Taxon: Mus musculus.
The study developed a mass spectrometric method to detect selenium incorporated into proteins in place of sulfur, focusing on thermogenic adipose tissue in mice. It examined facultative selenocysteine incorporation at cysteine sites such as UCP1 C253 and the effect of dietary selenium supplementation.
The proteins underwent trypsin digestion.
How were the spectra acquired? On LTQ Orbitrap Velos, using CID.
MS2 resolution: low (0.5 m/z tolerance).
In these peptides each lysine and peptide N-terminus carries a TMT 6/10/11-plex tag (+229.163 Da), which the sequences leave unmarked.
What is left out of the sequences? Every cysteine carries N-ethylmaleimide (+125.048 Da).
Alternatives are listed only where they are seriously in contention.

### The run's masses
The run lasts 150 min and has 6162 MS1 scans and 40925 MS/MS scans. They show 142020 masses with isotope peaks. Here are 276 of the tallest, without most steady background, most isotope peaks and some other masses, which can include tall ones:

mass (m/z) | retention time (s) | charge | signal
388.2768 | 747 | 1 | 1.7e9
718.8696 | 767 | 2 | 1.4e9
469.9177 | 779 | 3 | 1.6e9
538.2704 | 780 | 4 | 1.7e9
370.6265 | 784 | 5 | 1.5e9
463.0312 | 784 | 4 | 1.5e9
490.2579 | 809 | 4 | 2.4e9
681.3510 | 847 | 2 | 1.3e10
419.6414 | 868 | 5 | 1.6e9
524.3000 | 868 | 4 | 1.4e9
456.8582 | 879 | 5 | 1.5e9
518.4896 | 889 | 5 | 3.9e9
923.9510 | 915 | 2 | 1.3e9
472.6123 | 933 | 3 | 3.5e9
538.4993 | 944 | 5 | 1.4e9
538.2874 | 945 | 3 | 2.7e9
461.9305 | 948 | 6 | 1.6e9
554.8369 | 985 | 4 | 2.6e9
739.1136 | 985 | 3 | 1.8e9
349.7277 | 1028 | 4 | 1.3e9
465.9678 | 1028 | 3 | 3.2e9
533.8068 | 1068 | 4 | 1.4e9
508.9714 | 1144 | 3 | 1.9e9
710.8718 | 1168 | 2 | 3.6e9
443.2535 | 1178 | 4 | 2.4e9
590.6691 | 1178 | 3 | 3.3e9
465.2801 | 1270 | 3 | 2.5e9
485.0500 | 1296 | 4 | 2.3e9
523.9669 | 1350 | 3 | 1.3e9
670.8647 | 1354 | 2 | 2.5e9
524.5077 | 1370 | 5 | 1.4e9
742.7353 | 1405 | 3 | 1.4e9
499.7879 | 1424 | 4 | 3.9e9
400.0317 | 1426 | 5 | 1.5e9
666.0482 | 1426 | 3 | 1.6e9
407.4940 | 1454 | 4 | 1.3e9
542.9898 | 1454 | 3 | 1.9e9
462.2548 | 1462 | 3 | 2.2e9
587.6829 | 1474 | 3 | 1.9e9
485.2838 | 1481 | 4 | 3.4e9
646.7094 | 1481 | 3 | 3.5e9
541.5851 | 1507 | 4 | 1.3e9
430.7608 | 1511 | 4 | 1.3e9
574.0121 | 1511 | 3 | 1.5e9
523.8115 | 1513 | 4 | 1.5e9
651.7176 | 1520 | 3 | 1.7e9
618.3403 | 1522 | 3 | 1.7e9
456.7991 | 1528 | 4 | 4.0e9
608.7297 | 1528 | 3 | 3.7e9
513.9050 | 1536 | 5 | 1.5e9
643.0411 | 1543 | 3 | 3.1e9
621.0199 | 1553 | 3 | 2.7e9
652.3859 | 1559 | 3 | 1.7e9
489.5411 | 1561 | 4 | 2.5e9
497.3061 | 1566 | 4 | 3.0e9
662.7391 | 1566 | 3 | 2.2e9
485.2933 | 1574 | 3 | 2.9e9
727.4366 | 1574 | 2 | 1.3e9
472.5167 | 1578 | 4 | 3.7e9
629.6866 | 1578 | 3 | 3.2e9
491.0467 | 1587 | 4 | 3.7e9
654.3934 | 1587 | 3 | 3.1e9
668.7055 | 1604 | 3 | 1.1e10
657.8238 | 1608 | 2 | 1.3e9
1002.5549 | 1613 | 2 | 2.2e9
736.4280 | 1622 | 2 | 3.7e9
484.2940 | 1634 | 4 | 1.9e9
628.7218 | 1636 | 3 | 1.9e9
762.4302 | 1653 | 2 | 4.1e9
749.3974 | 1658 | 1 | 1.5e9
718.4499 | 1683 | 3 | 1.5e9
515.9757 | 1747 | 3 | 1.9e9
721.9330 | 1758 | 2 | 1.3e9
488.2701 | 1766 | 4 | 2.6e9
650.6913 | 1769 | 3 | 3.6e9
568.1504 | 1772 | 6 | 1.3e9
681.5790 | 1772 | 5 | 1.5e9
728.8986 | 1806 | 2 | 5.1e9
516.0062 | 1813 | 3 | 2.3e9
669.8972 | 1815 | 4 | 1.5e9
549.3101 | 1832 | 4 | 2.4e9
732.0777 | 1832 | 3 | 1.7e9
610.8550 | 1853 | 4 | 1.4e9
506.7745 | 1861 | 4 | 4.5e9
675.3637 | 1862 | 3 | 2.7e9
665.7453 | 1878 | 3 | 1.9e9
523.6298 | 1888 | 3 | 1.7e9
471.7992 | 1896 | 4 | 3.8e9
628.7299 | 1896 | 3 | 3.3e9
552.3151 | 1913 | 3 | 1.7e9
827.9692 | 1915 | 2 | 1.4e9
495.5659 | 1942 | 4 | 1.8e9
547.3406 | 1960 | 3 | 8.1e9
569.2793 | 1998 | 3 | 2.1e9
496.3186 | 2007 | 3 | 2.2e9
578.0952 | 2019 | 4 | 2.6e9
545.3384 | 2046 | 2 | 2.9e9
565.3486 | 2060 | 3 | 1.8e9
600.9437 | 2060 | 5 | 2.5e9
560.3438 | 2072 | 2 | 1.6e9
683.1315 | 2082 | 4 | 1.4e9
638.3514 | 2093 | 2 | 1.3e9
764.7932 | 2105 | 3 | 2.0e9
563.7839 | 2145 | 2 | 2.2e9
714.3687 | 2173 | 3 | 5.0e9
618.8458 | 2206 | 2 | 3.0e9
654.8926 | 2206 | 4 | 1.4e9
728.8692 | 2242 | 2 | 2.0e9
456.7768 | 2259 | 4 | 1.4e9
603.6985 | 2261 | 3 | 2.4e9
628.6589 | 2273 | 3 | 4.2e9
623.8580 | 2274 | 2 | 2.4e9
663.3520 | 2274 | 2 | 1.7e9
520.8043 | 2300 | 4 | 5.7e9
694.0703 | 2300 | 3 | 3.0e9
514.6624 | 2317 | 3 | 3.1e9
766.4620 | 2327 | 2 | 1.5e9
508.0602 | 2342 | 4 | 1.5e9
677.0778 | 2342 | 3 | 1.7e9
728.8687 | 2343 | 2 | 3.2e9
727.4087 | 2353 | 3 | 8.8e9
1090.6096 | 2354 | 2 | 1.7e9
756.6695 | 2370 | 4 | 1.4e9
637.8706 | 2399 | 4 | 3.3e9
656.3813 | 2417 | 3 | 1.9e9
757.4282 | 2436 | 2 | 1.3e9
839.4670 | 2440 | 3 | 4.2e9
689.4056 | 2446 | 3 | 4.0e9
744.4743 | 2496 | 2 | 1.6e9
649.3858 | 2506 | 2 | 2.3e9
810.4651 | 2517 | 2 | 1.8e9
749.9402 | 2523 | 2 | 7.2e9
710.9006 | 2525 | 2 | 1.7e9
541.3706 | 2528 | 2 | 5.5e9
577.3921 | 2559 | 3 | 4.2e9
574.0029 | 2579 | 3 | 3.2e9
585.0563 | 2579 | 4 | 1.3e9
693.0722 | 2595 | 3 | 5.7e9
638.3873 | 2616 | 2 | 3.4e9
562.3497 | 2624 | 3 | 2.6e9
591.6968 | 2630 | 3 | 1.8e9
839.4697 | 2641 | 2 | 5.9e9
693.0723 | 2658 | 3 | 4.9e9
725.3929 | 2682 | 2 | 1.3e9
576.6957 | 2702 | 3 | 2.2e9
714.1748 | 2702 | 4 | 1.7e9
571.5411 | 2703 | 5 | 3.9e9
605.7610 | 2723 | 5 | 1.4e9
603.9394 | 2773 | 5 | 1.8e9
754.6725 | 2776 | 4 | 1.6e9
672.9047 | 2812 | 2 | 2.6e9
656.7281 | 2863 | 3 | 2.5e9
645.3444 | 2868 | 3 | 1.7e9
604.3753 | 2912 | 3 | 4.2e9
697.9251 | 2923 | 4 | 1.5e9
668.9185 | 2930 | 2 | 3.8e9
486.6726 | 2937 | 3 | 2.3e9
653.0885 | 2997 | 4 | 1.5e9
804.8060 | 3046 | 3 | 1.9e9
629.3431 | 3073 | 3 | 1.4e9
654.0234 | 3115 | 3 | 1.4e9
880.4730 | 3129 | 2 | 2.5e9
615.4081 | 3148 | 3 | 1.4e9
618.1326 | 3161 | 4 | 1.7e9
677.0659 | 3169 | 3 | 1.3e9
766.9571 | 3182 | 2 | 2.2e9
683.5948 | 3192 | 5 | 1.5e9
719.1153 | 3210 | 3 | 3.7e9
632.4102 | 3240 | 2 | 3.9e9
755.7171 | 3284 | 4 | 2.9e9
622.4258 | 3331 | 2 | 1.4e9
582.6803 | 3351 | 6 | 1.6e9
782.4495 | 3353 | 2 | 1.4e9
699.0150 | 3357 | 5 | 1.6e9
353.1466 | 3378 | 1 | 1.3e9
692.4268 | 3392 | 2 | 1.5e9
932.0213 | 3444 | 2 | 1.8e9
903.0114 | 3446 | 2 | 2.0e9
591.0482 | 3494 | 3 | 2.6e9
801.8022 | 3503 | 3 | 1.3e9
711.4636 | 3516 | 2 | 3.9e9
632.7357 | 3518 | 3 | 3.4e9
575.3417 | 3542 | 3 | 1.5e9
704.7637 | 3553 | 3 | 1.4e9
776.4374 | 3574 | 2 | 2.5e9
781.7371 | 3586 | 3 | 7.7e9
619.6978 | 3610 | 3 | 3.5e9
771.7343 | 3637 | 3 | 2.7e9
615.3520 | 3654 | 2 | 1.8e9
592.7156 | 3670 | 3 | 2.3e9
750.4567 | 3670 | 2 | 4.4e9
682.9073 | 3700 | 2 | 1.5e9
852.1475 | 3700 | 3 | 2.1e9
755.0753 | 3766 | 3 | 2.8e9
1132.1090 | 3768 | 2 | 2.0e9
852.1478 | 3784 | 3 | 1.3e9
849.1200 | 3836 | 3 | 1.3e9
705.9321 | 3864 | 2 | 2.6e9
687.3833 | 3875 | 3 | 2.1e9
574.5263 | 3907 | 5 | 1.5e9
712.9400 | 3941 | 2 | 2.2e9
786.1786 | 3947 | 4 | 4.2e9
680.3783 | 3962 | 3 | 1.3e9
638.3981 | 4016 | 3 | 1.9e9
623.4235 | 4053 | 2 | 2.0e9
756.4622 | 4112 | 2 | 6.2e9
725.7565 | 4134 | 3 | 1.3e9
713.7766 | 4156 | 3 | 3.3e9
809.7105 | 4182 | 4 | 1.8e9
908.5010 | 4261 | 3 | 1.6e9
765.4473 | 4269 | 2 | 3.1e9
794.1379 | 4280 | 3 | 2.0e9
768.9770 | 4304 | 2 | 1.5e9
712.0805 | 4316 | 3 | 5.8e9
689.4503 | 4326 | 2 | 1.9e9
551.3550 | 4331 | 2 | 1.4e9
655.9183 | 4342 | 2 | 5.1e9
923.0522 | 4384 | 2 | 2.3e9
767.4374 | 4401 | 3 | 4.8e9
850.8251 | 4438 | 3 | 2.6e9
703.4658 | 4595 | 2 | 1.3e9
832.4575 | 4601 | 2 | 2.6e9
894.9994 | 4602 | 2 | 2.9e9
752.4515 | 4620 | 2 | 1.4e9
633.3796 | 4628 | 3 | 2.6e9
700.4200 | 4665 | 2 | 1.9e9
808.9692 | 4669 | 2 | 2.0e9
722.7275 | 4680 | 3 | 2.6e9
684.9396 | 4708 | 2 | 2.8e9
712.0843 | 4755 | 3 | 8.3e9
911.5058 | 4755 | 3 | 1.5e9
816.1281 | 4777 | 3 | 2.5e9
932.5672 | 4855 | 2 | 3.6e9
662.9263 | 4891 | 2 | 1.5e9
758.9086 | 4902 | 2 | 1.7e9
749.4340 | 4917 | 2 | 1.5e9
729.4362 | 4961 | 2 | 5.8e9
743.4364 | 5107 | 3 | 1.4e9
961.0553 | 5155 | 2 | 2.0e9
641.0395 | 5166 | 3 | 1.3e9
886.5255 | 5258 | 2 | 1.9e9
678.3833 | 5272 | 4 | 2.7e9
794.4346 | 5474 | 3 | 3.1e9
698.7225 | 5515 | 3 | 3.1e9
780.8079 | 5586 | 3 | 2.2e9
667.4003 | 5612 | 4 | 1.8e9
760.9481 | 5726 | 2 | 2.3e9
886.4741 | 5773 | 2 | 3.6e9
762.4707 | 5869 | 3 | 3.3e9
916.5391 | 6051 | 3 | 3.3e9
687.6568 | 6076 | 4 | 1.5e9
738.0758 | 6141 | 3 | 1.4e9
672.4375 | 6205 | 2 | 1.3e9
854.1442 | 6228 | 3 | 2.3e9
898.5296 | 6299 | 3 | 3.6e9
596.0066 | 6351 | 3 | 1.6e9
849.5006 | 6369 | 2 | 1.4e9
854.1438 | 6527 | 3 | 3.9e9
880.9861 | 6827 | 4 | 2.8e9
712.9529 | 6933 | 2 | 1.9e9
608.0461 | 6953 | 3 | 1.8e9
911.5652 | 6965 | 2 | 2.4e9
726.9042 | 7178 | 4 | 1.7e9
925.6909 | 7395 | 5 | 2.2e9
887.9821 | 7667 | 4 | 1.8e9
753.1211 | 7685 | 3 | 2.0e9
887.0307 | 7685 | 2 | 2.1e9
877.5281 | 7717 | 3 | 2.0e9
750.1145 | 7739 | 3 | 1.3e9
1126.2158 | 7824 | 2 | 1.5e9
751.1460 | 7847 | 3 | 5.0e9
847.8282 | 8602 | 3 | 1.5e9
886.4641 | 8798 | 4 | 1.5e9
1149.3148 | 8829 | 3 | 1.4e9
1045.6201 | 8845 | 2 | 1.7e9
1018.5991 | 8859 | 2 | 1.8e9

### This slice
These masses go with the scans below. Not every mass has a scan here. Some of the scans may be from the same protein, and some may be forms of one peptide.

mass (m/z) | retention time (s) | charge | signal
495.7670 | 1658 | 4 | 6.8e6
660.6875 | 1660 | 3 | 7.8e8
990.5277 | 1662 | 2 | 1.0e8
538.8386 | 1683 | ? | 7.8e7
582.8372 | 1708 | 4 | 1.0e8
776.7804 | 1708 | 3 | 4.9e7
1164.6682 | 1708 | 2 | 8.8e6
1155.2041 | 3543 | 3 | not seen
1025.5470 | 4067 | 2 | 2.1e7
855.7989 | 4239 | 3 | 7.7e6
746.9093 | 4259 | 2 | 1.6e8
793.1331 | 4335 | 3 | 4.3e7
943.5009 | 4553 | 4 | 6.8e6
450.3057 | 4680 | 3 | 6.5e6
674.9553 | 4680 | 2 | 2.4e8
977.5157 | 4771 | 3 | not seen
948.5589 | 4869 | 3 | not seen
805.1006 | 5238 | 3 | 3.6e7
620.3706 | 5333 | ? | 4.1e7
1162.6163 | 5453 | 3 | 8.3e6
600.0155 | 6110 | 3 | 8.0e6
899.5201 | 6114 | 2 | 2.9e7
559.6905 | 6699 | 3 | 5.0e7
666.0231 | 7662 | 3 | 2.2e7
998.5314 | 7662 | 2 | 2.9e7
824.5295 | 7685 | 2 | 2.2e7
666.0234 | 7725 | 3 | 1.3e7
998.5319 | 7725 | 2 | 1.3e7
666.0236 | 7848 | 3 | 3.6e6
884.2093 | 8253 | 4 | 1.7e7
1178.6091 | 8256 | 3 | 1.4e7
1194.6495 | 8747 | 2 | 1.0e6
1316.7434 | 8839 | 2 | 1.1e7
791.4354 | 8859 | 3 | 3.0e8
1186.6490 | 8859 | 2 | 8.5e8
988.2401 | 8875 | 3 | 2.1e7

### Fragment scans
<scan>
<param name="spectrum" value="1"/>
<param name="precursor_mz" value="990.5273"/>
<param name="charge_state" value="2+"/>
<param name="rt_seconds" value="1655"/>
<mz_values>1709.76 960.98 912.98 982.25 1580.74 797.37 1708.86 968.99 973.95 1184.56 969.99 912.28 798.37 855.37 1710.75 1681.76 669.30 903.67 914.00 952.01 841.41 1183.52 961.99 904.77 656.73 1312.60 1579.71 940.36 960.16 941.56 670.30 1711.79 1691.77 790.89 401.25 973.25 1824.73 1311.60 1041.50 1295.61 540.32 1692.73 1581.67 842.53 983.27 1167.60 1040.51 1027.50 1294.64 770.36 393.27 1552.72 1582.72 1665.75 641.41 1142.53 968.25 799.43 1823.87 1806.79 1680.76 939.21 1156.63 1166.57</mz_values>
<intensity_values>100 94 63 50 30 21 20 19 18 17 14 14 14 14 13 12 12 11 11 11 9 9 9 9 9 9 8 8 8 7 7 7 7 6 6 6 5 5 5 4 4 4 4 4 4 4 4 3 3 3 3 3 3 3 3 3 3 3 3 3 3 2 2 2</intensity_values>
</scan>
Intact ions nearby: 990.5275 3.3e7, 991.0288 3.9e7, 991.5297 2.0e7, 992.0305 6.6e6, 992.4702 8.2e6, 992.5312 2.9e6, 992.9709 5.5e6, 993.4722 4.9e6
Candidate: YFETAVSRPGLEEPR, 99%
Fragment assignments: 797.37 y7, 1708.86 b13, 855.37 b13++, 669.30 b3, 903.67 b14++, 841.41 b5, 1183.52 b8, 656.73 y12++, 1579.71 b12, 940.36 b6, 1691.77 b13-NH3, 401.25 y3, 1311.60 y12, 540.32 b2, 1692.73 b13-NH3 isotope, 842.53 b5 isotope, 1040.51 y9, 1027.50 b7, 1294.64 y12-NH3, 770.36 b4, 393.27 b1, 641.41 a3, 1680.76 a13, 1166.57 b8-NH3

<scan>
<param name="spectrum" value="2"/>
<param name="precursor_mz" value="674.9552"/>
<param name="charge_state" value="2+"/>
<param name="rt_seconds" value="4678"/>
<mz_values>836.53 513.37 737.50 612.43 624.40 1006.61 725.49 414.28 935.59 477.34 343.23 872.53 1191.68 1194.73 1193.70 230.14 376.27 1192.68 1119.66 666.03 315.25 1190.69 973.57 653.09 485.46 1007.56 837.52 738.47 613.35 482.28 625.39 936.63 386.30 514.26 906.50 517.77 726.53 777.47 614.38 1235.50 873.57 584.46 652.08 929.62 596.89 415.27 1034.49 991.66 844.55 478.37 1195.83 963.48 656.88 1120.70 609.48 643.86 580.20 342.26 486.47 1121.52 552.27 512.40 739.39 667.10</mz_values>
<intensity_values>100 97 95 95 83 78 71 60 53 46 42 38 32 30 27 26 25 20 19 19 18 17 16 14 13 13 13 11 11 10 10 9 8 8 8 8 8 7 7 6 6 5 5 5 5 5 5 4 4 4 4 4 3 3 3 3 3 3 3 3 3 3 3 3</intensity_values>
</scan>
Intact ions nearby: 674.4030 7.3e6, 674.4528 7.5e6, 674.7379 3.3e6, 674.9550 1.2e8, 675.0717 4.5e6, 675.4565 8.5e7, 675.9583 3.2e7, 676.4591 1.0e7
Candidate: LAVVLFTK, 99%
Fragment assignments: 836.53 y5, 513.37 b3, 737.50 y4, 612.43 b4, 624.40 y3, 1006.61 y7, 725.49 b5, 414.28 b2, 935.59 y6, 477.34 y2, 343.23 b1, 872.53 b6, 376.27 y1, 666.03 precursor-H2O++, 315.25 a1, 973.57 b7, 485.46 a3, 1007.56 y7 isotope, 837.52 y5 isotope, 738.47 y4 isotope, 613.35 b4 isotope, 625.39 y3 isotope, 936.63 y6 isotope, 386.30 a2, 514.26 b3 isotope, 726.53 b5 isotope, 873.57 b6 isotope, 584.46 a4, 415.27 b2 isotope, 844.55 a6, 478.37 y2 isotope

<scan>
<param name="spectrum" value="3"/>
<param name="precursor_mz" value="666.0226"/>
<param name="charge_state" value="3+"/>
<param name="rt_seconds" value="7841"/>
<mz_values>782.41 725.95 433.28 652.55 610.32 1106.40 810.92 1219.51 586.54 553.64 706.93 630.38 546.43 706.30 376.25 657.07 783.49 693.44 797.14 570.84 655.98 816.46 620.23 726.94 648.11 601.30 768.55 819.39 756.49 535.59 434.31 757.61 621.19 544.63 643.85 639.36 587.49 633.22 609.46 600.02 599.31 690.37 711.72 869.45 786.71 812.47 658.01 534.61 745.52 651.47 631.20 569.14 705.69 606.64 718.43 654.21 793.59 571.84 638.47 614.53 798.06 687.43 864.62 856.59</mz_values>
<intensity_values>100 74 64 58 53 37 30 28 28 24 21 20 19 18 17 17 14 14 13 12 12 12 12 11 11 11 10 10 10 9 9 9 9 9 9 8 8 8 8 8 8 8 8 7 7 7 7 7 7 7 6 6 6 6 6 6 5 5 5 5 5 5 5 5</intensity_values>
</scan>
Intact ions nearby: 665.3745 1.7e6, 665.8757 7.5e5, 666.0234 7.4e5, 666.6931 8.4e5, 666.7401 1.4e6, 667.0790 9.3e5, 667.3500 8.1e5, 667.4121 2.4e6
Candidate: EMLAAACQMFLGK, 99%
Fragment assignments: 782.41 b11++, 725.95 b10++, 433.28 y2, 652.55 b9++, 810.92 b12++, 546.43 y3, 376.25 y1, 693.44 y4, 816.46 b6, 819.39 y12++, 434.31 y2 isotope

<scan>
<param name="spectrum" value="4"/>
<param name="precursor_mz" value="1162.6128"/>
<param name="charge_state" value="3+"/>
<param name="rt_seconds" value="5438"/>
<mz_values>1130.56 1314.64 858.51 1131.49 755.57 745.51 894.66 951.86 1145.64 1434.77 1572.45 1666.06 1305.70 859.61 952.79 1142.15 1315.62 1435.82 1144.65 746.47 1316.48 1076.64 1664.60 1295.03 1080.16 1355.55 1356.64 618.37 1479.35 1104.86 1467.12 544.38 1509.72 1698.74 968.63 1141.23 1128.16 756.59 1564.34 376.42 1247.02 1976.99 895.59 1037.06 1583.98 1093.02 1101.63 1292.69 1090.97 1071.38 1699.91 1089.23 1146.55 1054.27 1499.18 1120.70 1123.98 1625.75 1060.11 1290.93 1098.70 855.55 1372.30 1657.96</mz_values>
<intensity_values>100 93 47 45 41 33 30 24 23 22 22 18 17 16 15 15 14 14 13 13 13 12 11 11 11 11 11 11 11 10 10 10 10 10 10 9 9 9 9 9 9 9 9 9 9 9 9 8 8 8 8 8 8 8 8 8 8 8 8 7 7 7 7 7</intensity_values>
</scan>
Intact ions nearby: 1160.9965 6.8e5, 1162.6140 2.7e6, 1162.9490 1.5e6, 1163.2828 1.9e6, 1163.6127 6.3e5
Candidate: LWSEIPSEIAIDDYDSSGTSKDEIK, 99%
Fragment assignments: 1314.64 y20++, 858.51 b5, 755.57 y10++, 745.51 b4, 894.66 y12++, 951.86 y13++ or y22-H2O+++, 1434.77 b22++, 1572.45 y24++, 1305.70 y20-H2O++, 859.61 b5 isotope, 746.47 b4 isotope, 1355.55 b10, 1356.64 b10 isotope, 618.37 y3, 1479.35 y23++, 1104.86 b18++, 1509.72 y10, 1698.74 b13, 376.42 y1, 1976.99 b15, 1583.98 b12, 1101.63 y16++, 1699.91 b13 isotope, 1499.18 b23++

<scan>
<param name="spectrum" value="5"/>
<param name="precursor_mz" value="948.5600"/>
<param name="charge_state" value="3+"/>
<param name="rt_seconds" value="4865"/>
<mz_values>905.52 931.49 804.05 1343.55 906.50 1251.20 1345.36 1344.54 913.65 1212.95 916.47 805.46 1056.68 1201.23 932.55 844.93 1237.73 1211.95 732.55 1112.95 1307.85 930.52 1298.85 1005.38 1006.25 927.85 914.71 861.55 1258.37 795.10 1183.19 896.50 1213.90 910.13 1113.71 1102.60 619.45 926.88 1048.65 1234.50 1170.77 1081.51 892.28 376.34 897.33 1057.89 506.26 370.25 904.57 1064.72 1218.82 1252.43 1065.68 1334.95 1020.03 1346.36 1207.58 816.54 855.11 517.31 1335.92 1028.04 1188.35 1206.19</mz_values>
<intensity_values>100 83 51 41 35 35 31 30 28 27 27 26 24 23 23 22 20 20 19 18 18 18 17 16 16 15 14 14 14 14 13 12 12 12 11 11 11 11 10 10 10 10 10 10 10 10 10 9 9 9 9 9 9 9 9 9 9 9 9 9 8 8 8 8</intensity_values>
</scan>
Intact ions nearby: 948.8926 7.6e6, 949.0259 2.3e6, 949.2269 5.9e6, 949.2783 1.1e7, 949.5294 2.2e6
Candidate: IYIIGSFVDKNTQTGTSLAK, 99%
Fragment assignments: 905.52 b12++, 804.05 y11++, 1251.20 y19++, 805.46 y6, 1056.68 y16++, 1237.73 b9, 732.55 b4, 861.55 y12++, 619.45 b3, 1048.65 b15++, 376.34 y1, 506.26 b2, 1020.03 b14++, 855.11 b11++, 1028.04 y15++

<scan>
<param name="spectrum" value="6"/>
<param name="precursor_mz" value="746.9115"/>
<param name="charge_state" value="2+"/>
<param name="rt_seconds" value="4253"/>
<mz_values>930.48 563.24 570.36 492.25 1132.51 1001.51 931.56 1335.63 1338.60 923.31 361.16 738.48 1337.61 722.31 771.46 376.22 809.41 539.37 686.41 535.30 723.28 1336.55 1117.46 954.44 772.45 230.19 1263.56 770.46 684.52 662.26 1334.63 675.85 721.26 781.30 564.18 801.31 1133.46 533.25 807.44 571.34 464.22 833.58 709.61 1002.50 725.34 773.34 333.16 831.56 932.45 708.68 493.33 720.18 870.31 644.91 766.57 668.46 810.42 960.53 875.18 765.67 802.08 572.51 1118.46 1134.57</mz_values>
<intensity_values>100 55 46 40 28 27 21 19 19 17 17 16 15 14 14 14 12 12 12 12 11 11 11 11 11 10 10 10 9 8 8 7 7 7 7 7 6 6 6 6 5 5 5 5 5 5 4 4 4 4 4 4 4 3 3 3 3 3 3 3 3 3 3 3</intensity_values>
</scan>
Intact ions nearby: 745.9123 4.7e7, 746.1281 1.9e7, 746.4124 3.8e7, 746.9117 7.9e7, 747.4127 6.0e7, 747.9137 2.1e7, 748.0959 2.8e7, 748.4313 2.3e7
Candidate: MMAPFFYK, 99%
Fragment assignments: 930.48 y5, 563.24 b3, 492.25 b2, 1132.51 y7, 1001.51 y6, 931.56 y5 isotope, 361.16 b1, 376.22 y1, 539.37 y2, 686.41 y3, 535.30 a3, 1117.46 b7, 954.44 b6, 564.18 b3 isotope, 1133.46 y7 isotope, 807.44 b5, 464.22 a2, 833.58 y4, 1002.50 y6 isotope, 333.16 a1, 493.33 b2 isotope, 1118.46 b7 isotope

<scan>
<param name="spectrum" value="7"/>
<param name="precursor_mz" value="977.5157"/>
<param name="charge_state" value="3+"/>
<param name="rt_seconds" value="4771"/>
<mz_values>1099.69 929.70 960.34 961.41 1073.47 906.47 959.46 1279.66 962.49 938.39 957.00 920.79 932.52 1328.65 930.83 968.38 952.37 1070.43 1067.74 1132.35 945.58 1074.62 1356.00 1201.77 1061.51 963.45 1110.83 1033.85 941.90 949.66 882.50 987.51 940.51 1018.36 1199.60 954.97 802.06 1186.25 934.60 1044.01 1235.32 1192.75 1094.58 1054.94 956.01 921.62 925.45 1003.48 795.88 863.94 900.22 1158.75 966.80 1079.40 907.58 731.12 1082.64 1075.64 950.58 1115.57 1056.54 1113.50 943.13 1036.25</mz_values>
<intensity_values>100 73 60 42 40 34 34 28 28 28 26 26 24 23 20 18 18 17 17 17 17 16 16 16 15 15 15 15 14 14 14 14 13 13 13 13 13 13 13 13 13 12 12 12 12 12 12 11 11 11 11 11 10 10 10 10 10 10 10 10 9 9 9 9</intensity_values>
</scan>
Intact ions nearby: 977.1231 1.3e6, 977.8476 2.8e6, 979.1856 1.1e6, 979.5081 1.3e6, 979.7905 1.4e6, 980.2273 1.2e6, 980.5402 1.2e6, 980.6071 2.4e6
Candidate: SSDPTQDLPGTPLLSPSSSTSALSVTR, 90%
Fragment assignments: 1099.69 b20++, 929.70 y19++, 960.34 b7, 961.41 b7 isotope, 1073.47 b8, 1279.66 y13, 1328.65 b11, 1074.62 b8 isotope, 802.06 y16++, 1235.32 b23++, 1192.75 y12

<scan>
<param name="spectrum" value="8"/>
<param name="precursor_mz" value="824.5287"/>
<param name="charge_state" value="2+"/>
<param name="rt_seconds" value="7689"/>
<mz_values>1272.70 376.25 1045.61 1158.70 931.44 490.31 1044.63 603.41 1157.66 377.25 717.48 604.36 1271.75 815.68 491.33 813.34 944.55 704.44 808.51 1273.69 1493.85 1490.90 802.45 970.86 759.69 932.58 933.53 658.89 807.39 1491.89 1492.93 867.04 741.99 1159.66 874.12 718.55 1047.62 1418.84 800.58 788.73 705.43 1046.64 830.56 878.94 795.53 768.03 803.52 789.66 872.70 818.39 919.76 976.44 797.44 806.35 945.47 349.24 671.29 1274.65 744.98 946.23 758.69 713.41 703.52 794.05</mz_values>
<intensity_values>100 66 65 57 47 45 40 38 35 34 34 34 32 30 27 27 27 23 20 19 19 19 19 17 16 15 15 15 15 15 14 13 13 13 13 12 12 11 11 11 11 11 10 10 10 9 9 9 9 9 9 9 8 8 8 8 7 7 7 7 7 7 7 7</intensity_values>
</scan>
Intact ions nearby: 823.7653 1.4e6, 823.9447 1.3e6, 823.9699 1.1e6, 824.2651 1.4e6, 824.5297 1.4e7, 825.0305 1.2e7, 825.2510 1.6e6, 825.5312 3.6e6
Candidate: FLLTNLLLDK, 99%
Fragment assignments: 1272.70 b9, 376.25 y1, 1045.61 y7, 1158.70 y8, 931.44 b6, 490.31 b2, 1044.63 b7, 603.41 b3, 1157.66 b8, 717.48 y4, 1271.75 y9, 815.68 precursor-H2O++, 491.33 y2, 944.55 y6, 704.44 b4, 1273.69 b9 isotope, 932.58 b6 isotope, 1159.66 y8 isotope, 718.55 y4 isotope, 705.43 b4 isotope, 1046.64 y7 isotope, 830.56 y5, 818.39 b5, 945.47 y6 isotope, 349.24 a1

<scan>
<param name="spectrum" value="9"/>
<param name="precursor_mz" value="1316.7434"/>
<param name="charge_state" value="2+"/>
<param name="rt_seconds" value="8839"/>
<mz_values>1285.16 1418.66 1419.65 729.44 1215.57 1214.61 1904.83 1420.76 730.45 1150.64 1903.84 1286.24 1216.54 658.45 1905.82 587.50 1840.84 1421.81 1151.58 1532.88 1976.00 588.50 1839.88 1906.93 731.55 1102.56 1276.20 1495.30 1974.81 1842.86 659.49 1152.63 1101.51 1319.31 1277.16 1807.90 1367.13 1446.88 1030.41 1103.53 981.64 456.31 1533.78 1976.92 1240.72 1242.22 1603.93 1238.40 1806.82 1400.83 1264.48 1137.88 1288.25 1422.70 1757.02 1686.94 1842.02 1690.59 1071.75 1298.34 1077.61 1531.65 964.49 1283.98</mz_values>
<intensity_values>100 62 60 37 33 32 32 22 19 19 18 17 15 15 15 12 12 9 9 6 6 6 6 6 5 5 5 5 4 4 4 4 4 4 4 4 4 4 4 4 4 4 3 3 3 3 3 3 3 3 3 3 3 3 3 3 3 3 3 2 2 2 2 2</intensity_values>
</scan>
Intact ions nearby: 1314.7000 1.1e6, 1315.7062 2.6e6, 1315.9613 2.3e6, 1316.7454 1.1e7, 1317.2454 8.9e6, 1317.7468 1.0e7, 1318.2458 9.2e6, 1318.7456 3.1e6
Candidate: ILMAAPGM[+15.9949]AIPPFIMNTLEK, 99%
Fragment assignments: 1418.66 y10, 1419.65 y10 isotope, 729.44 b5, 1214.61 b10, 730.45 b5 isotope, 1903.84 y15, 658.45 b4, 587.50 b3, 588.50 b3 isotope, 659.49 b4 isotope, 1101.51 b9, 1807.90 y14 isotope, 1030.41 b8, 456.31 b2, 1806.82 y14, 1400.83 y10-H2O, 1077.61 y7, 1531.65 y11, 964.49 y6

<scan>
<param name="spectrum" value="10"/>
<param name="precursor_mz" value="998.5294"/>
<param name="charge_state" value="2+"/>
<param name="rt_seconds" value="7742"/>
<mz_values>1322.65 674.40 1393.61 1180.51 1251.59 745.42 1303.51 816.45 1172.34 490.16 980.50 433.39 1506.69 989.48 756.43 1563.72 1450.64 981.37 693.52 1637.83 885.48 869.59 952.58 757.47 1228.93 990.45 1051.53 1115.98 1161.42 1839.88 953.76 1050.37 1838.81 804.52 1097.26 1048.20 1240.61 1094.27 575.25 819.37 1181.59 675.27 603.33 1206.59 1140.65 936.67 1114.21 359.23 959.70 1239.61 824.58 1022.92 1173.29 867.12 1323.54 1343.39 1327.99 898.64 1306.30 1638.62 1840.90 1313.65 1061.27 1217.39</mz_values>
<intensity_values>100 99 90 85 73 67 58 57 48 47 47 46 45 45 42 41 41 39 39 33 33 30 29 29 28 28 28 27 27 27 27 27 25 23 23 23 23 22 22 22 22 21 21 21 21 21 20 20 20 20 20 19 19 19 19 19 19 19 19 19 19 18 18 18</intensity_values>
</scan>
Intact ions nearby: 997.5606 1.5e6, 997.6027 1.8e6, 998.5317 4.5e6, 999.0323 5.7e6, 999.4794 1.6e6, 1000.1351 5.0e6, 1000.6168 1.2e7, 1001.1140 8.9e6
Same neutral mass as scan 3, in a different charge state, but 2 min earlier. The peaks in common include that scan's b6, y2, y4 and y12++.
Candidate: EMLAAACQMFLGK, 99%
Fragment assignments: 1322.65 y9, 674.40 b4, 1393.61 y10, 1180.51 y7, 1251.59 y8, 745.42 b5, 1303.51 b9, 816.45 b6, 1172.34 b8, 490.16 b2, 433.39 y2, 1506.69 y11, 989.48 precursor-H2O++, 1563.72 b11, 1450.64 b10, 693.52 y4, 1637.83 y12, 952.58 y6, 575.25 a3, 819.37 y12++, 1181.59 y7 isotope, 675.27 b4 isotope, 603.33 b3, 359.23 b1, 824.58 y5, 1173.29 b8 isotope, 1323.54 y9 isotope

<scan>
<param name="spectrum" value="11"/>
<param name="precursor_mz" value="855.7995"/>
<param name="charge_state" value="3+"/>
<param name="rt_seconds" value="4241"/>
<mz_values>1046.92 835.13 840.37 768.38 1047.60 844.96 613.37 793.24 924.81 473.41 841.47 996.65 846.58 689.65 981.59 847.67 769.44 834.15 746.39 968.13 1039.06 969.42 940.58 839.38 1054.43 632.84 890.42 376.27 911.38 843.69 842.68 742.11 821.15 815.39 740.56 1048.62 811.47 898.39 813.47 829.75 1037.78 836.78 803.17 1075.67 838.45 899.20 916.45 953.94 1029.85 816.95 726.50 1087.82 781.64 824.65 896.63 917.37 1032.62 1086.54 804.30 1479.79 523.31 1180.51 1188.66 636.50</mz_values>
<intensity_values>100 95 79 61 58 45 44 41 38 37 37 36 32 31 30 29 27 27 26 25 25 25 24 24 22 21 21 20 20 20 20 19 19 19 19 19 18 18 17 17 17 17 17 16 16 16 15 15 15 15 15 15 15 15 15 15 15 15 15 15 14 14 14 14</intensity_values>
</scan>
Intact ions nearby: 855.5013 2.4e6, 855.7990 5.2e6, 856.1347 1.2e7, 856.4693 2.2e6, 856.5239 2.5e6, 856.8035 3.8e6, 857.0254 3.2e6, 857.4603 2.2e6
Candidate: NPQAQPGEEWLQVDLGTPK, 90%
Fragment assignments: 1046.92 b17++, 768.38 b5, 844.96 b13-H2O++, 473.41 y2, 996.65 b16++, 769.44 b5 isotope, 968.13 b15++, 940.58 y7-H2O, 376.27 y1, 911.38 b14++, 740.56 b11++, 726.50 y5-H2O, 1086.54 y8 or b18-H2O++, 1479.79 b11, 1180.51 b9

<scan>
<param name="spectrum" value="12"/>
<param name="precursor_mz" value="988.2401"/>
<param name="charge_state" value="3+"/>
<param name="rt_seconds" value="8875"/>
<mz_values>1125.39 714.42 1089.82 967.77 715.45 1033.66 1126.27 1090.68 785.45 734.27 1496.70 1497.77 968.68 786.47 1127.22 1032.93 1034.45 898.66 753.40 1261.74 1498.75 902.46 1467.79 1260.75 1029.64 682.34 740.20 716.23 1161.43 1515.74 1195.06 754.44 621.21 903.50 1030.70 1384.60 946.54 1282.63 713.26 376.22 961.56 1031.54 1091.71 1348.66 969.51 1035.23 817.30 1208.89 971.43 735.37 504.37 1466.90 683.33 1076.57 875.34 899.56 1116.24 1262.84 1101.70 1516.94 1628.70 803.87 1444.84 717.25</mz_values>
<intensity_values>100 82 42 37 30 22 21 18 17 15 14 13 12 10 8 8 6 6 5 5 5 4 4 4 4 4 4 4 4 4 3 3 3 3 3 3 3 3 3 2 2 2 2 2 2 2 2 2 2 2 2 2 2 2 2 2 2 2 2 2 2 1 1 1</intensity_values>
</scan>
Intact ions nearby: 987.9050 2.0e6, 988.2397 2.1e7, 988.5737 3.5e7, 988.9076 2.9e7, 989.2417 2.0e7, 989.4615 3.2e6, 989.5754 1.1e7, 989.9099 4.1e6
Candidate: YCLPASPPVTLPIQVMLAPLQK, 99%
Fragment assignments: 1125.39 b18++, 714.42 y4, 1089.82 b17++, 967.77 b15++, 715.45 y4 isotope, 785.45 y5, 734.27 b3, 1496.70 b11, 1497.77 b11 isotope, 786.47 y5 isotope, 1032.93 b16++, 898.66 y6, 902.46 b5, 1029.64 y7, 621.21 b2, 903.50 b5 isotope, 1030.70 y7 isotope, 1282.63 b9, 376.22 y1, 971.43 b6-H2O, 735.37 b3 isotope, 504.37 y2, 1466.90 y11, 899.56 y6 isotope

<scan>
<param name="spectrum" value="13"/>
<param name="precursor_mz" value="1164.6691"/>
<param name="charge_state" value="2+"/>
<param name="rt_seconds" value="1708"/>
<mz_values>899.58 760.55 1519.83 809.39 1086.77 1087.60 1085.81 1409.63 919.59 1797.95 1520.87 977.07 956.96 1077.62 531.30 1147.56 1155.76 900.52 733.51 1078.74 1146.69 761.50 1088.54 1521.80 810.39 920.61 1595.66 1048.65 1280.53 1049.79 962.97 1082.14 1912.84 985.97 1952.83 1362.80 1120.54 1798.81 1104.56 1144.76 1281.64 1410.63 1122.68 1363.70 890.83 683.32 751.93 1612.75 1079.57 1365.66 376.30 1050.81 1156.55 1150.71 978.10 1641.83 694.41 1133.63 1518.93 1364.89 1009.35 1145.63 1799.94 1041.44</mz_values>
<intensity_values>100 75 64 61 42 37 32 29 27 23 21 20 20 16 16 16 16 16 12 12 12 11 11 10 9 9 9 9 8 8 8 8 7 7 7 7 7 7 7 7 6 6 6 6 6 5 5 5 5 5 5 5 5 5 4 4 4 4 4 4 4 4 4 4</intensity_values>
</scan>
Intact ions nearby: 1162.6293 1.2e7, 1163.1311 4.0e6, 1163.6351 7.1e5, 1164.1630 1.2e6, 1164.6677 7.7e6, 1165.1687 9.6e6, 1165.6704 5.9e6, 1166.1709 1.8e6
Candidate: WDYDKNEWKK, 99%
Fragment assignments: 899.58 y8++, 760.55 y6++, 1519.83 y6, 809.39 b4, 1409.63 b7, 919.59 y3, 1797.95 y8, 1520.87 y6 isotope, 977.07 b9++, 956.96 y9++, 531.30 b2, 1155.76 precursor-H2O++, 733.51 y2, 810.39 b4 isotope, 920.61 y3 isotope, 1595.66 b8, 1048.65 y4, 1280.53 b6, 1798.81 y8 isotope, 1144.76 y5-H2O, 1281.64 b6 isotope, 1410.63 b7 isotope, 376.30 y1, 694.41 b3

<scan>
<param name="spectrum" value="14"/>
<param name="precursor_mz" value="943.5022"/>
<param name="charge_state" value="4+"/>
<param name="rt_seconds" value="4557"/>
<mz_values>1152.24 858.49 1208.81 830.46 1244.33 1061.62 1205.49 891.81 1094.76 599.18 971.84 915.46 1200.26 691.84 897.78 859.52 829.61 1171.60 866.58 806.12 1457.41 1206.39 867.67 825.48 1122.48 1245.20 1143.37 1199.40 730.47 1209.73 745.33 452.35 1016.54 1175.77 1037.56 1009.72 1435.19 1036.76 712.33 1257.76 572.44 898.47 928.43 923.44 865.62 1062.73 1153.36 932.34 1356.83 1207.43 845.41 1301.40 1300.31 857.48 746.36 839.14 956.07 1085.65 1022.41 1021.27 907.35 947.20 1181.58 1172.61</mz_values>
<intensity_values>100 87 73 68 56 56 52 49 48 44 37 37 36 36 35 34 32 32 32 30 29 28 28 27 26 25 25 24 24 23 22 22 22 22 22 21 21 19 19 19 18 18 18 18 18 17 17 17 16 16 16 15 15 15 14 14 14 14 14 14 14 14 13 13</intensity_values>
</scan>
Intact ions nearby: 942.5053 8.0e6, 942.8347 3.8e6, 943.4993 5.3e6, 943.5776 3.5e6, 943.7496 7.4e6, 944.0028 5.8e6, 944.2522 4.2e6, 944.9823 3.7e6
Relative to scan 4, the neutral mass is about 285.16 Da heavier. The peaks in common include that scan's b4, b5 and b22++. Moved by the same mass, divided by the ion's charge: that scan's y16++ to 1244.33 (y18++ here), y20++ to 1457.41 (y22++ here).
Candidate: LWSEIPSEIAIDDYDSSGTSKDEIKER, 90%
Fragment assignments: 1152.24 y16++, 858.49 b5, 1208.81 y17++, 1244.33 y18++, 1094.76 y15++, 971.84 y22+++, 691.84 y14+++, 859.52 b5 isotope, 1171.60 b8, 1457.41 y22++, 745.33 b4, 452.35 y5++, 1009.72 y23+++, 1435.19 b22++, 1172.61 b8 isotope

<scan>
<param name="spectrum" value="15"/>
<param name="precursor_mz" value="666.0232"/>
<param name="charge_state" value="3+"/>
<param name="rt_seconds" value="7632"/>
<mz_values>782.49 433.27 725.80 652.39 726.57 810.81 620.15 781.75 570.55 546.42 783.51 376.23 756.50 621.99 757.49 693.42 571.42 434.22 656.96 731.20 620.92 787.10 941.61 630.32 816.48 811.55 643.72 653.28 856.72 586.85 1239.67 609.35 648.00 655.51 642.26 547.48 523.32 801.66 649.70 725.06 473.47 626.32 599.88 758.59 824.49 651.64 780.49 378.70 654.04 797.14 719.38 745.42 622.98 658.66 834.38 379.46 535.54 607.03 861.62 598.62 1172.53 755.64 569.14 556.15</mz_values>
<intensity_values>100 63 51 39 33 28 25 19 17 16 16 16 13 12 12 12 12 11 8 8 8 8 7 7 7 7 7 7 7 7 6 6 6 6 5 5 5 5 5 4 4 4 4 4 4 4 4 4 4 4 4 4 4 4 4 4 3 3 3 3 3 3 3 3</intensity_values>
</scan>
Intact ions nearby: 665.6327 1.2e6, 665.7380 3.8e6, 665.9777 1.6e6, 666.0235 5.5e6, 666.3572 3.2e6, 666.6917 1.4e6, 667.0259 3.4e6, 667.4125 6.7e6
Same precursor as scan 3, but 3 min earlier. Shared peaks include that scan's b6, b9++, b10++, b11++, y1, y2, y3 and y4.
Candidate: EMLAAACQMFLGK, 99%
Fragment assignments: 782.49 b11++, 433.27 y2, 725.80 b10++, 652.39 b9++, 546.42 y3, 376.23 y1, 693.42 y4, 434.22 y2 isotope, 816.48 b6, 586.85 b8++, 547.48 y3 isotope, 626.32 y8++, 824.49 y5, 745.42 b5, 1172.53 b8

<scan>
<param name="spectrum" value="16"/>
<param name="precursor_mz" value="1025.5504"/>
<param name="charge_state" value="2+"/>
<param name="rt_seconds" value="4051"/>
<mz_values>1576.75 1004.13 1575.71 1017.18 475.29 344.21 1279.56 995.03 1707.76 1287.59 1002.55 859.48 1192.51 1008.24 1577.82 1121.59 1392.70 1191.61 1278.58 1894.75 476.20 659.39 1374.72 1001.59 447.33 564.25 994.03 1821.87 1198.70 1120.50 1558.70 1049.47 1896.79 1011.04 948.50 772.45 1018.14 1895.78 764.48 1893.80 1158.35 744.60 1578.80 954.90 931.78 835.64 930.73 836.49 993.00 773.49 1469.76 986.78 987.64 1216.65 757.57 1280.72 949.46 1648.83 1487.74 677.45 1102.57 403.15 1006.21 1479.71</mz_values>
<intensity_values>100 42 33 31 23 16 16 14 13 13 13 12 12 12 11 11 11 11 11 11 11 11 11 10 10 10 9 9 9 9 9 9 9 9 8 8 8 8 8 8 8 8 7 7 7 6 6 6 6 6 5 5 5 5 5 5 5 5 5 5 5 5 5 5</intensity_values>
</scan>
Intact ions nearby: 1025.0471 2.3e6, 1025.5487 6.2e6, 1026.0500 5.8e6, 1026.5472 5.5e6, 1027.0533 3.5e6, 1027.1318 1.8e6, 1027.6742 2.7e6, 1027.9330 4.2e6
Candidate: NMPSLSAATLASLGGTSSR, 99%
Fragment assignments: 1575.71 y17, 475.29 b2, 344.21 b1, 859.48 b6, 1191.61 y13, 1278.58 y14, 659.39 b4, 1374.72 y15-NH3, 1001.59 b8, 447.33 a2, 564.25 y6, 1198.70 b10-NH3, 1120.50 y12, 1049.47 y11, 948.50 y10, 772.45 b5, 764.48 y8, 1469.76 b13-NH3, 949.46 y10 isotope, 677.45 y7

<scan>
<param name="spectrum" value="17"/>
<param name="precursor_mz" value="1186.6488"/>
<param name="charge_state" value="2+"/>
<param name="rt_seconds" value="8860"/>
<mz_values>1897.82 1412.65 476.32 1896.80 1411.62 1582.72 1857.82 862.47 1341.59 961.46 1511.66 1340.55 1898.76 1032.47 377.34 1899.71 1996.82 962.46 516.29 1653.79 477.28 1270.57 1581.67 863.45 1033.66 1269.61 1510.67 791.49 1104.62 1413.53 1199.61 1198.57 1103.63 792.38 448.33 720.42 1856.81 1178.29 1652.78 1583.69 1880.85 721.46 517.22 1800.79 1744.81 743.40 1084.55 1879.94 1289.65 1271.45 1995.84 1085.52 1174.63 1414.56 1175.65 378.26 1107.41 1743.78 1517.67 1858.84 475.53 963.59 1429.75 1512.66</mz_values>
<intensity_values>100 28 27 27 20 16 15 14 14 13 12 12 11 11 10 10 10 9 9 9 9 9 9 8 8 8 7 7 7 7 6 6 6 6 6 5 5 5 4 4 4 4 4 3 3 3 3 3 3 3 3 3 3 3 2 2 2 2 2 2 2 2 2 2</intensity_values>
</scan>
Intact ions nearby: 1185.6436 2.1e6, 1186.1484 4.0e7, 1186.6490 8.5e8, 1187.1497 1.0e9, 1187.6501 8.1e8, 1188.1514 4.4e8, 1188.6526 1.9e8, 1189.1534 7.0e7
Candidate: FVPFAAVAAANCINIPLMR, 99%
Fragment assignments: 476.32 b2, 1896.80 y17, 1411.62 y12, 862.47 b6, 961.46 b7, 1340.55 y11, 1032.47 b8, 377.34 b1, 962.46 b7 isotope, 516.29 y4, 477.28 b2 isotope, 1270.57 b11-H2O, 1581.67 y14, 863.45 b6 isotope, 1033.66 b8 isotope, 1269.61 y10, 1510.67 y13, 1198.57 y9, 1103.63 b9, 448.33 a2, 720.42 b4, 1856.81 b15, 1652.78 y15, 1880.85 y17-NH3 isotope, 517.22 y4 isotope, 743.40 y6, 1084.55 y8, 1879.94 y17-NH3, 1271.45 b11-H2O isotope, 1995.84 y18, 1174.63 b10, 1175.65 b10 isotope, 378.26 b1 isotope, 1743.78 b14

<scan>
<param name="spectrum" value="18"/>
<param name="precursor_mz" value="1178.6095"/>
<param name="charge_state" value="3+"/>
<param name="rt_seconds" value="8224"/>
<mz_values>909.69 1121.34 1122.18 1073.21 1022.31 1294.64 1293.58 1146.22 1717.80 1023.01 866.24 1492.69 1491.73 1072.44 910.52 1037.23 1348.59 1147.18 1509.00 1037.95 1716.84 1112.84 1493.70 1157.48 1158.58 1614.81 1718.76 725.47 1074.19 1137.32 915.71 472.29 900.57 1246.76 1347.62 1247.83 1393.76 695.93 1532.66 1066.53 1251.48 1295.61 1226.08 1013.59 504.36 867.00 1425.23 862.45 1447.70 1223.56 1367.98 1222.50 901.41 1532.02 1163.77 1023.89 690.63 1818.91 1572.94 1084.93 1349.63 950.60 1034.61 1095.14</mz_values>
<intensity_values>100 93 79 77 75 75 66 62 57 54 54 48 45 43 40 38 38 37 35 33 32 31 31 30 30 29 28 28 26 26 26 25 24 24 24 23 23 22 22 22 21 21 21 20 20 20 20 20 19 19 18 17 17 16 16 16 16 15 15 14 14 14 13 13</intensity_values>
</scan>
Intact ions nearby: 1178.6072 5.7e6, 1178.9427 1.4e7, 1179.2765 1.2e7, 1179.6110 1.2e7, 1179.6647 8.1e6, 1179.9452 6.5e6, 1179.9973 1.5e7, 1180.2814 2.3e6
Candidate: LFSYMYSTAPTPQPGTGGTPLAGFGYGLPISR, 90%
Fragment assignments: 909.69 y19++, 1121.34 y23++ or b7, 1022.31 y21++, 1293.58 b9, 1492.69 b11 isotope, 1491.73 b11, 1072.44 y22++, 1716.84 b13, 472.29 y4, 900.57 y19-H2O++, 1347.62 y13, 695.93 b10++, 1066.53 y10, 862.45 y8, 1222.50 b8, 1532.02 b28++, 1084.93 b19-H2O++, 1034.61 b6 or b18-H2O++

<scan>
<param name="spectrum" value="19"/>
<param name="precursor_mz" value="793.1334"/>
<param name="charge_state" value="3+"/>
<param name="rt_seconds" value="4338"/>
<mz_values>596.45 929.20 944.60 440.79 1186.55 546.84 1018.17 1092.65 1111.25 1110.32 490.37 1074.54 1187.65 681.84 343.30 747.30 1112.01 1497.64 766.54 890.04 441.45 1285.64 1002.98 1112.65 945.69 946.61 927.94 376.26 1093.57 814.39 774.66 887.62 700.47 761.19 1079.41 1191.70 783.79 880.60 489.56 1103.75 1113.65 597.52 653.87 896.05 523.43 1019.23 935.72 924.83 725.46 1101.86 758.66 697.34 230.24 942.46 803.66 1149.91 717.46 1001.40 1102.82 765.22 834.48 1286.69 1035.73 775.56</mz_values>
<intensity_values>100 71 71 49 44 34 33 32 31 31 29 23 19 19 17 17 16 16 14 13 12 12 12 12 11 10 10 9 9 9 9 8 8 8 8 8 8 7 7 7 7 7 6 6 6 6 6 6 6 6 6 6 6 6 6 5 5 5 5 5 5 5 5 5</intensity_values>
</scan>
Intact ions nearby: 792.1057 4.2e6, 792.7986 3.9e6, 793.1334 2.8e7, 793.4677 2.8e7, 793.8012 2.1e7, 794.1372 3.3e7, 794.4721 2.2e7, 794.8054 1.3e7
Candidate: LFPLNQEDVPDKFK, 99%
Fragment assignments: 596.45 y6++, 944.60 y12++, 440.79 y3++, 1186.55 b8, 546.84 y5++, 1018.17 y13++, 1092.65 y5, 490.37 b2, 1074.54 y5-H2O, 1187.65 b8 isotope, 343.30 b1, 1497.64 b11, 1285.64 b9, 927.94 b12++, 376.26 y1, 1093.57 y5 isotope, 814.39 b5, 700.47 b4, 1191.70 y6, 880.60 y3, 653.87 y7++, 896.05 y11++, 523.43 y2, 935.72 y12-H2O++, 942.46 b6, 1001.40 b13++, 1286.69 b9 isotope

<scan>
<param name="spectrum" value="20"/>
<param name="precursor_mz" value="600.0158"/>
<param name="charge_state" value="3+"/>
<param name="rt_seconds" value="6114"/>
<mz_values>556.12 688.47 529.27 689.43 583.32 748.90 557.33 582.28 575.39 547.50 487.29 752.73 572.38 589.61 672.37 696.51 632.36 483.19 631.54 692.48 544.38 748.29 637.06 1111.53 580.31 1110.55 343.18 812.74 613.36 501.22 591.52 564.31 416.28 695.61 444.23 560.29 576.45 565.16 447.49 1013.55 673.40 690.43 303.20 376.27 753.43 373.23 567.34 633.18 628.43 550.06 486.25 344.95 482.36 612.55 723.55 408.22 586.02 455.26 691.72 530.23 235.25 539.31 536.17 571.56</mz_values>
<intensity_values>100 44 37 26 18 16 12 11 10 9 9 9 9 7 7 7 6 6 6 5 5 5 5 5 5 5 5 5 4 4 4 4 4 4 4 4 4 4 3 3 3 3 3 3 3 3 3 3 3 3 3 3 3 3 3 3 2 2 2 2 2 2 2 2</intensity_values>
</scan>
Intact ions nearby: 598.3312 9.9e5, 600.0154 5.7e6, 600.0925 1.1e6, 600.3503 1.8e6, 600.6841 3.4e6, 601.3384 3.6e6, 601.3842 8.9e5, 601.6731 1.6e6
Candidate: VFVLPCIQQIQR, 99%
Fragment assignments: 556.12 y8++, 688.47 b4, 689.43 b4 isotope, 748.90 b10++, 575.39 b3, 547.50 a3 or y8-NH3++, 672.37 y5, 544.38 y4, 1110.55 y8, 416.28 y3, 576.45 b3 isotope, 673.40 y5 isotope, 303.20 y2, 612.55 y9++

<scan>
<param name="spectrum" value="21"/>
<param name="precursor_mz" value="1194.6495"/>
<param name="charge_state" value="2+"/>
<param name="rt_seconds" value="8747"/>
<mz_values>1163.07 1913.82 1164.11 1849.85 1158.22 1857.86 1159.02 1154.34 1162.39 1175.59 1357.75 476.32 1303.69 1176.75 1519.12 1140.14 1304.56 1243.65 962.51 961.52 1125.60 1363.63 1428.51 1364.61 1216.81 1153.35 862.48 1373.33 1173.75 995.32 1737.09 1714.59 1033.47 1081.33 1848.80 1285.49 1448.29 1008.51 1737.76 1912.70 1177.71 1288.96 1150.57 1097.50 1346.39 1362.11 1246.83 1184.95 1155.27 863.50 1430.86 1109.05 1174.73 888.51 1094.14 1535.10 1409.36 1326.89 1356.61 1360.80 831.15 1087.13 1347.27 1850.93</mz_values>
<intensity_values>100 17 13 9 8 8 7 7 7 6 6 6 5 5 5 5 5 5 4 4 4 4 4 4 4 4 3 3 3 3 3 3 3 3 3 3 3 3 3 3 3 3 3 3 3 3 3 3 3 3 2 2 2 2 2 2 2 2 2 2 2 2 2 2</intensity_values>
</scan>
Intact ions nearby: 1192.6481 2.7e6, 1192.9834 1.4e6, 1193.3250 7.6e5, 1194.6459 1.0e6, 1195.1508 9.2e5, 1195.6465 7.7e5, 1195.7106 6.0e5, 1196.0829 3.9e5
Relative to scan 17, the neutral mass is about 16.00 Da heavier. The peaks in common include scan 17's b2, b6 and b7. Shifted by that mass: scan 17's y11 to 1356.61.
Candidate: FVPFAAVAAANCINIPLM[+15.9949]R, 90%
Fragment assignments: 476.32 b2, 961.52 b7, 862.48 b6, 1356.61 y11

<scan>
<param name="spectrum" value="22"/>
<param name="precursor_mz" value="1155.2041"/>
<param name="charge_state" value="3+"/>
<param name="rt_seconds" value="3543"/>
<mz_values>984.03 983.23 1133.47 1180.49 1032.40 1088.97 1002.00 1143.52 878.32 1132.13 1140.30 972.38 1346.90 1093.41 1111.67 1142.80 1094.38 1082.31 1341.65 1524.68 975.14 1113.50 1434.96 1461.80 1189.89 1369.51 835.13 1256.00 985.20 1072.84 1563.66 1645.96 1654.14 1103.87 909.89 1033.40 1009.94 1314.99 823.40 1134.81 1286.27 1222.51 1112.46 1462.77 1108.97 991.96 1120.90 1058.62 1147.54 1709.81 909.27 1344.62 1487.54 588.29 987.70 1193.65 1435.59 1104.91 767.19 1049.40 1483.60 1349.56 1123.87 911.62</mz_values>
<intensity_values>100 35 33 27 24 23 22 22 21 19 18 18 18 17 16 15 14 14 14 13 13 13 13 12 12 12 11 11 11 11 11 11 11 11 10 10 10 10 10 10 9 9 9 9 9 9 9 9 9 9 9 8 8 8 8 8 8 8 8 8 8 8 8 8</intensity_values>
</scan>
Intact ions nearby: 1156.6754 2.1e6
Candidate: EAGGDFGSETPALSSSGDSPVNSLSTTEDTYR, 60%
Fragment assignments: 1133.47 y22-H2O++, 1180.49 b10, 1002.00 y19++, 972.38 y8, 1142.80 y22++, 1461.80 b13, 1189.89 b23++, 1563.66 b30++, 1462.77 b13 isotope, 1058.62 y20++, 767.19 y6-NH3, 1049.40 y20-H2O++

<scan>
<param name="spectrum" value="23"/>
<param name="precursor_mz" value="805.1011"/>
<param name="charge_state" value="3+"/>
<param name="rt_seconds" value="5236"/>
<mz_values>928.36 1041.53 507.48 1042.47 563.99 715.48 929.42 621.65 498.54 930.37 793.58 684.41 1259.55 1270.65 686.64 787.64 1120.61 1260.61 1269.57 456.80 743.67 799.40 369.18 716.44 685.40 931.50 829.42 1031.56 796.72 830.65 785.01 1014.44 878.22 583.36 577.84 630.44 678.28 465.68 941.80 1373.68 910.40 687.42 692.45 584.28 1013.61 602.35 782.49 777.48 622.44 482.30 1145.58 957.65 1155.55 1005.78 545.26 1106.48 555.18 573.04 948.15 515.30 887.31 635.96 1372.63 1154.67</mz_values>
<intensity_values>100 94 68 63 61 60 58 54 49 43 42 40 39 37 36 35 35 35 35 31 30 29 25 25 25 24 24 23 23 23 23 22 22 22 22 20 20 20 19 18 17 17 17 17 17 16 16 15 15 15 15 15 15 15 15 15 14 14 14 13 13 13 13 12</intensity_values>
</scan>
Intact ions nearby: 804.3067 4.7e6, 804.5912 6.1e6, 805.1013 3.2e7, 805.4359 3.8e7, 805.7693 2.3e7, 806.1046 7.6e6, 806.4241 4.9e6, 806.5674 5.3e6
Candidate: SPTSINTTLDILEDTTLGHR, 99%
Fragment assignments: 928.36 y8, 1041.53 y9, 1042.47 y9 isotope, 715.48 b5, 929.42 y8 isotope, 684.41 y6, 1259.55 b10, 686.64 b11++, 1260.61 b10 isotope, 1269.57 y11, 743.67 b12++, 799.40 y7, 369.18 y3, 716.44 b5 isotope, 829.42 b6, 1031.56 b8, 583.36 y5, 577.84 y10++, 630.44 b10++, 910.40 y8-H2O, 1013.61 b8-H2O, 602.35 b4, 482.30 y4, 957.65 b16-H2O++, 515.30 b3, 1372.63 b11, 1154.67 y10

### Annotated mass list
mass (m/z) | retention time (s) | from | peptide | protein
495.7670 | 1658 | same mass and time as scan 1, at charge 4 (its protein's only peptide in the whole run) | YFETAVSRPGLEEPR | H2-D1 (rests on one peptide)
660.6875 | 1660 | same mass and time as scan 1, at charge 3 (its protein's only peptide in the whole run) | YFETAVSRPGLEEPR | H2-D1 (rests on one peptide)
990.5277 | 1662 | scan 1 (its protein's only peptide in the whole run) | YFETAVSRPGLEEPR | H2-D1 (rests on one peptide)
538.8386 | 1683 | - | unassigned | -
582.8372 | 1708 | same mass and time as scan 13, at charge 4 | WDYDKNEWKK | Cox4i1
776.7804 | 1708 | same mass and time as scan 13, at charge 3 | WDYDKNEWKK | Cox4i1
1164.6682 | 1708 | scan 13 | WDYDKNEWKK | Cox4i1
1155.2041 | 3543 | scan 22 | EAGGDFGSETPALSSSGDSPVNSLSTTEDTYR (uncertain) | Tanc1, if the peptide is right
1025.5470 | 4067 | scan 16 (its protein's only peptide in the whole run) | NMPSLSAATLASLGGTSSR | Lrrfip1 (rests on one peptide)
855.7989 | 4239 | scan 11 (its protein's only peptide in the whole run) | NPQAQPGEEWLQVDLGTPK | Nrp2 (rests on one peptide)
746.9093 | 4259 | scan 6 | MMAPFFYK | Serping1
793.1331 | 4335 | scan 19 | LFPLNQEDVPDKFK | Eif2b1
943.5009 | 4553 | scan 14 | LWSEIPSEIAIDDYDSSGTSKDEIKER | Itpr1
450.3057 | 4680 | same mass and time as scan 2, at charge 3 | LAVVLFTK | Rdh13
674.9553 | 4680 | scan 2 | LAVVLFTK | Rdh13
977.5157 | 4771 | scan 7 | SSDPTQDLPGTPLLSPSSSTSALSVTR | Tanc1
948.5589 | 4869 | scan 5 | IYIIGSFVDKNTQTGTSLAK | Trmt10c
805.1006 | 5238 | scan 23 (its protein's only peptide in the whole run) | SPTSINTTLDILEDTTLGHR | Scn7a (rests on one peptide)
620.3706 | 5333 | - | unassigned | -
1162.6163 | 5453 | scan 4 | LWSEIPSEIAIDDYDSSGTSKDEIK | Itpr1
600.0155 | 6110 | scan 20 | VFVLPCIQQIQR | Flot1
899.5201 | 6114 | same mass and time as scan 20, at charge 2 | VFVLPCIQQIQR | Flot1
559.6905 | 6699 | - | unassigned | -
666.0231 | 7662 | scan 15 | EMLAAACQMFLGK | Flot1
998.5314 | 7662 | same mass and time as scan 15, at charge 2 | EMLAAACQMFLGK | Flot1
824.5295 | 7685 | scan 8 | FLLTNLLLDK | Rdh13
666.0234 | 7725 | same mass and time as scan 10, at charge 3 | EMLAAACQMFLGK | Flot1
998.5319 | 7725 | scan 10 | EMLAAACQMFLGK | Flot1
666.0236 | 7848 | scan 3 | EMLAAACQMFLGK | Flot1
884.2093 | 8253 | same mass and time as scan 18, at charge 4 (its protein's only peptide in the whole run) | LFSYMYSTAPTPQPGTGGTPLAGFGYGLPISR | Pdk2 (rests on one peptide)
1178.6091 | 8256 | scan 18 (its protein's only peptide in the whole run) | LFSYMYSTAPTPQPGTGGTPLAGFGYGLPISR | Pdk2 (rests on one peptide)
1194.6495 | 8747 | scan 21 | FVPFAAVAAANCINIPLM[+15.9949]R | Sfxn1 (or a close relative)
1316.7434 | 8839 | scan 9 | ILMAAPGM[+15.9949]AIPPFIMNTLEK | Sfxn1
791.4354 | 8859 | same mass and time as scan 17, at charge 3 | FVPFAAVAAANCINIPLMR | Sfxn1 (or a close relative)
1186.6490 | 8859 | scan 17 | FVPFAAVAAANCINIPLMR | Sfxn1 (or a close relative)
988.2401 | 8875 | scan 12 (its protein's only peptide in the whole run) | YCLPASPPVTLPIQVMLAPLQK | Rint1 (rests on one peptide)

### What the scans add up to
- Scans 2 and 8: 2 peptides of Retinol dehydrogenase 13 (Rdh13, Q8CEE7). These scans cover residues 151-160 and 205-212 of its 334 residues.
- Scans 3, 10, 15 and 20: 2 peptides of Flotillin-1 (Flot1, O08917). These scans cover residues 29-40 and 79-91 of its 428 residues.
- Scans 4 and 14: 2 peptides of Inositol 1,4,5-trisphosphate-gated calcium channel ITPR1 (Itpr1, P11881). These scans cover residues 806-832 of its 2749 residues.
- Scans 9, 17 and 21: 2 peptides of Sideroflexin-1 (Sfxn1, Q99JR1). These scans cover residues 179-197 and 234-253 of its 322 residues. 1 of the peptides could also come from a close relative.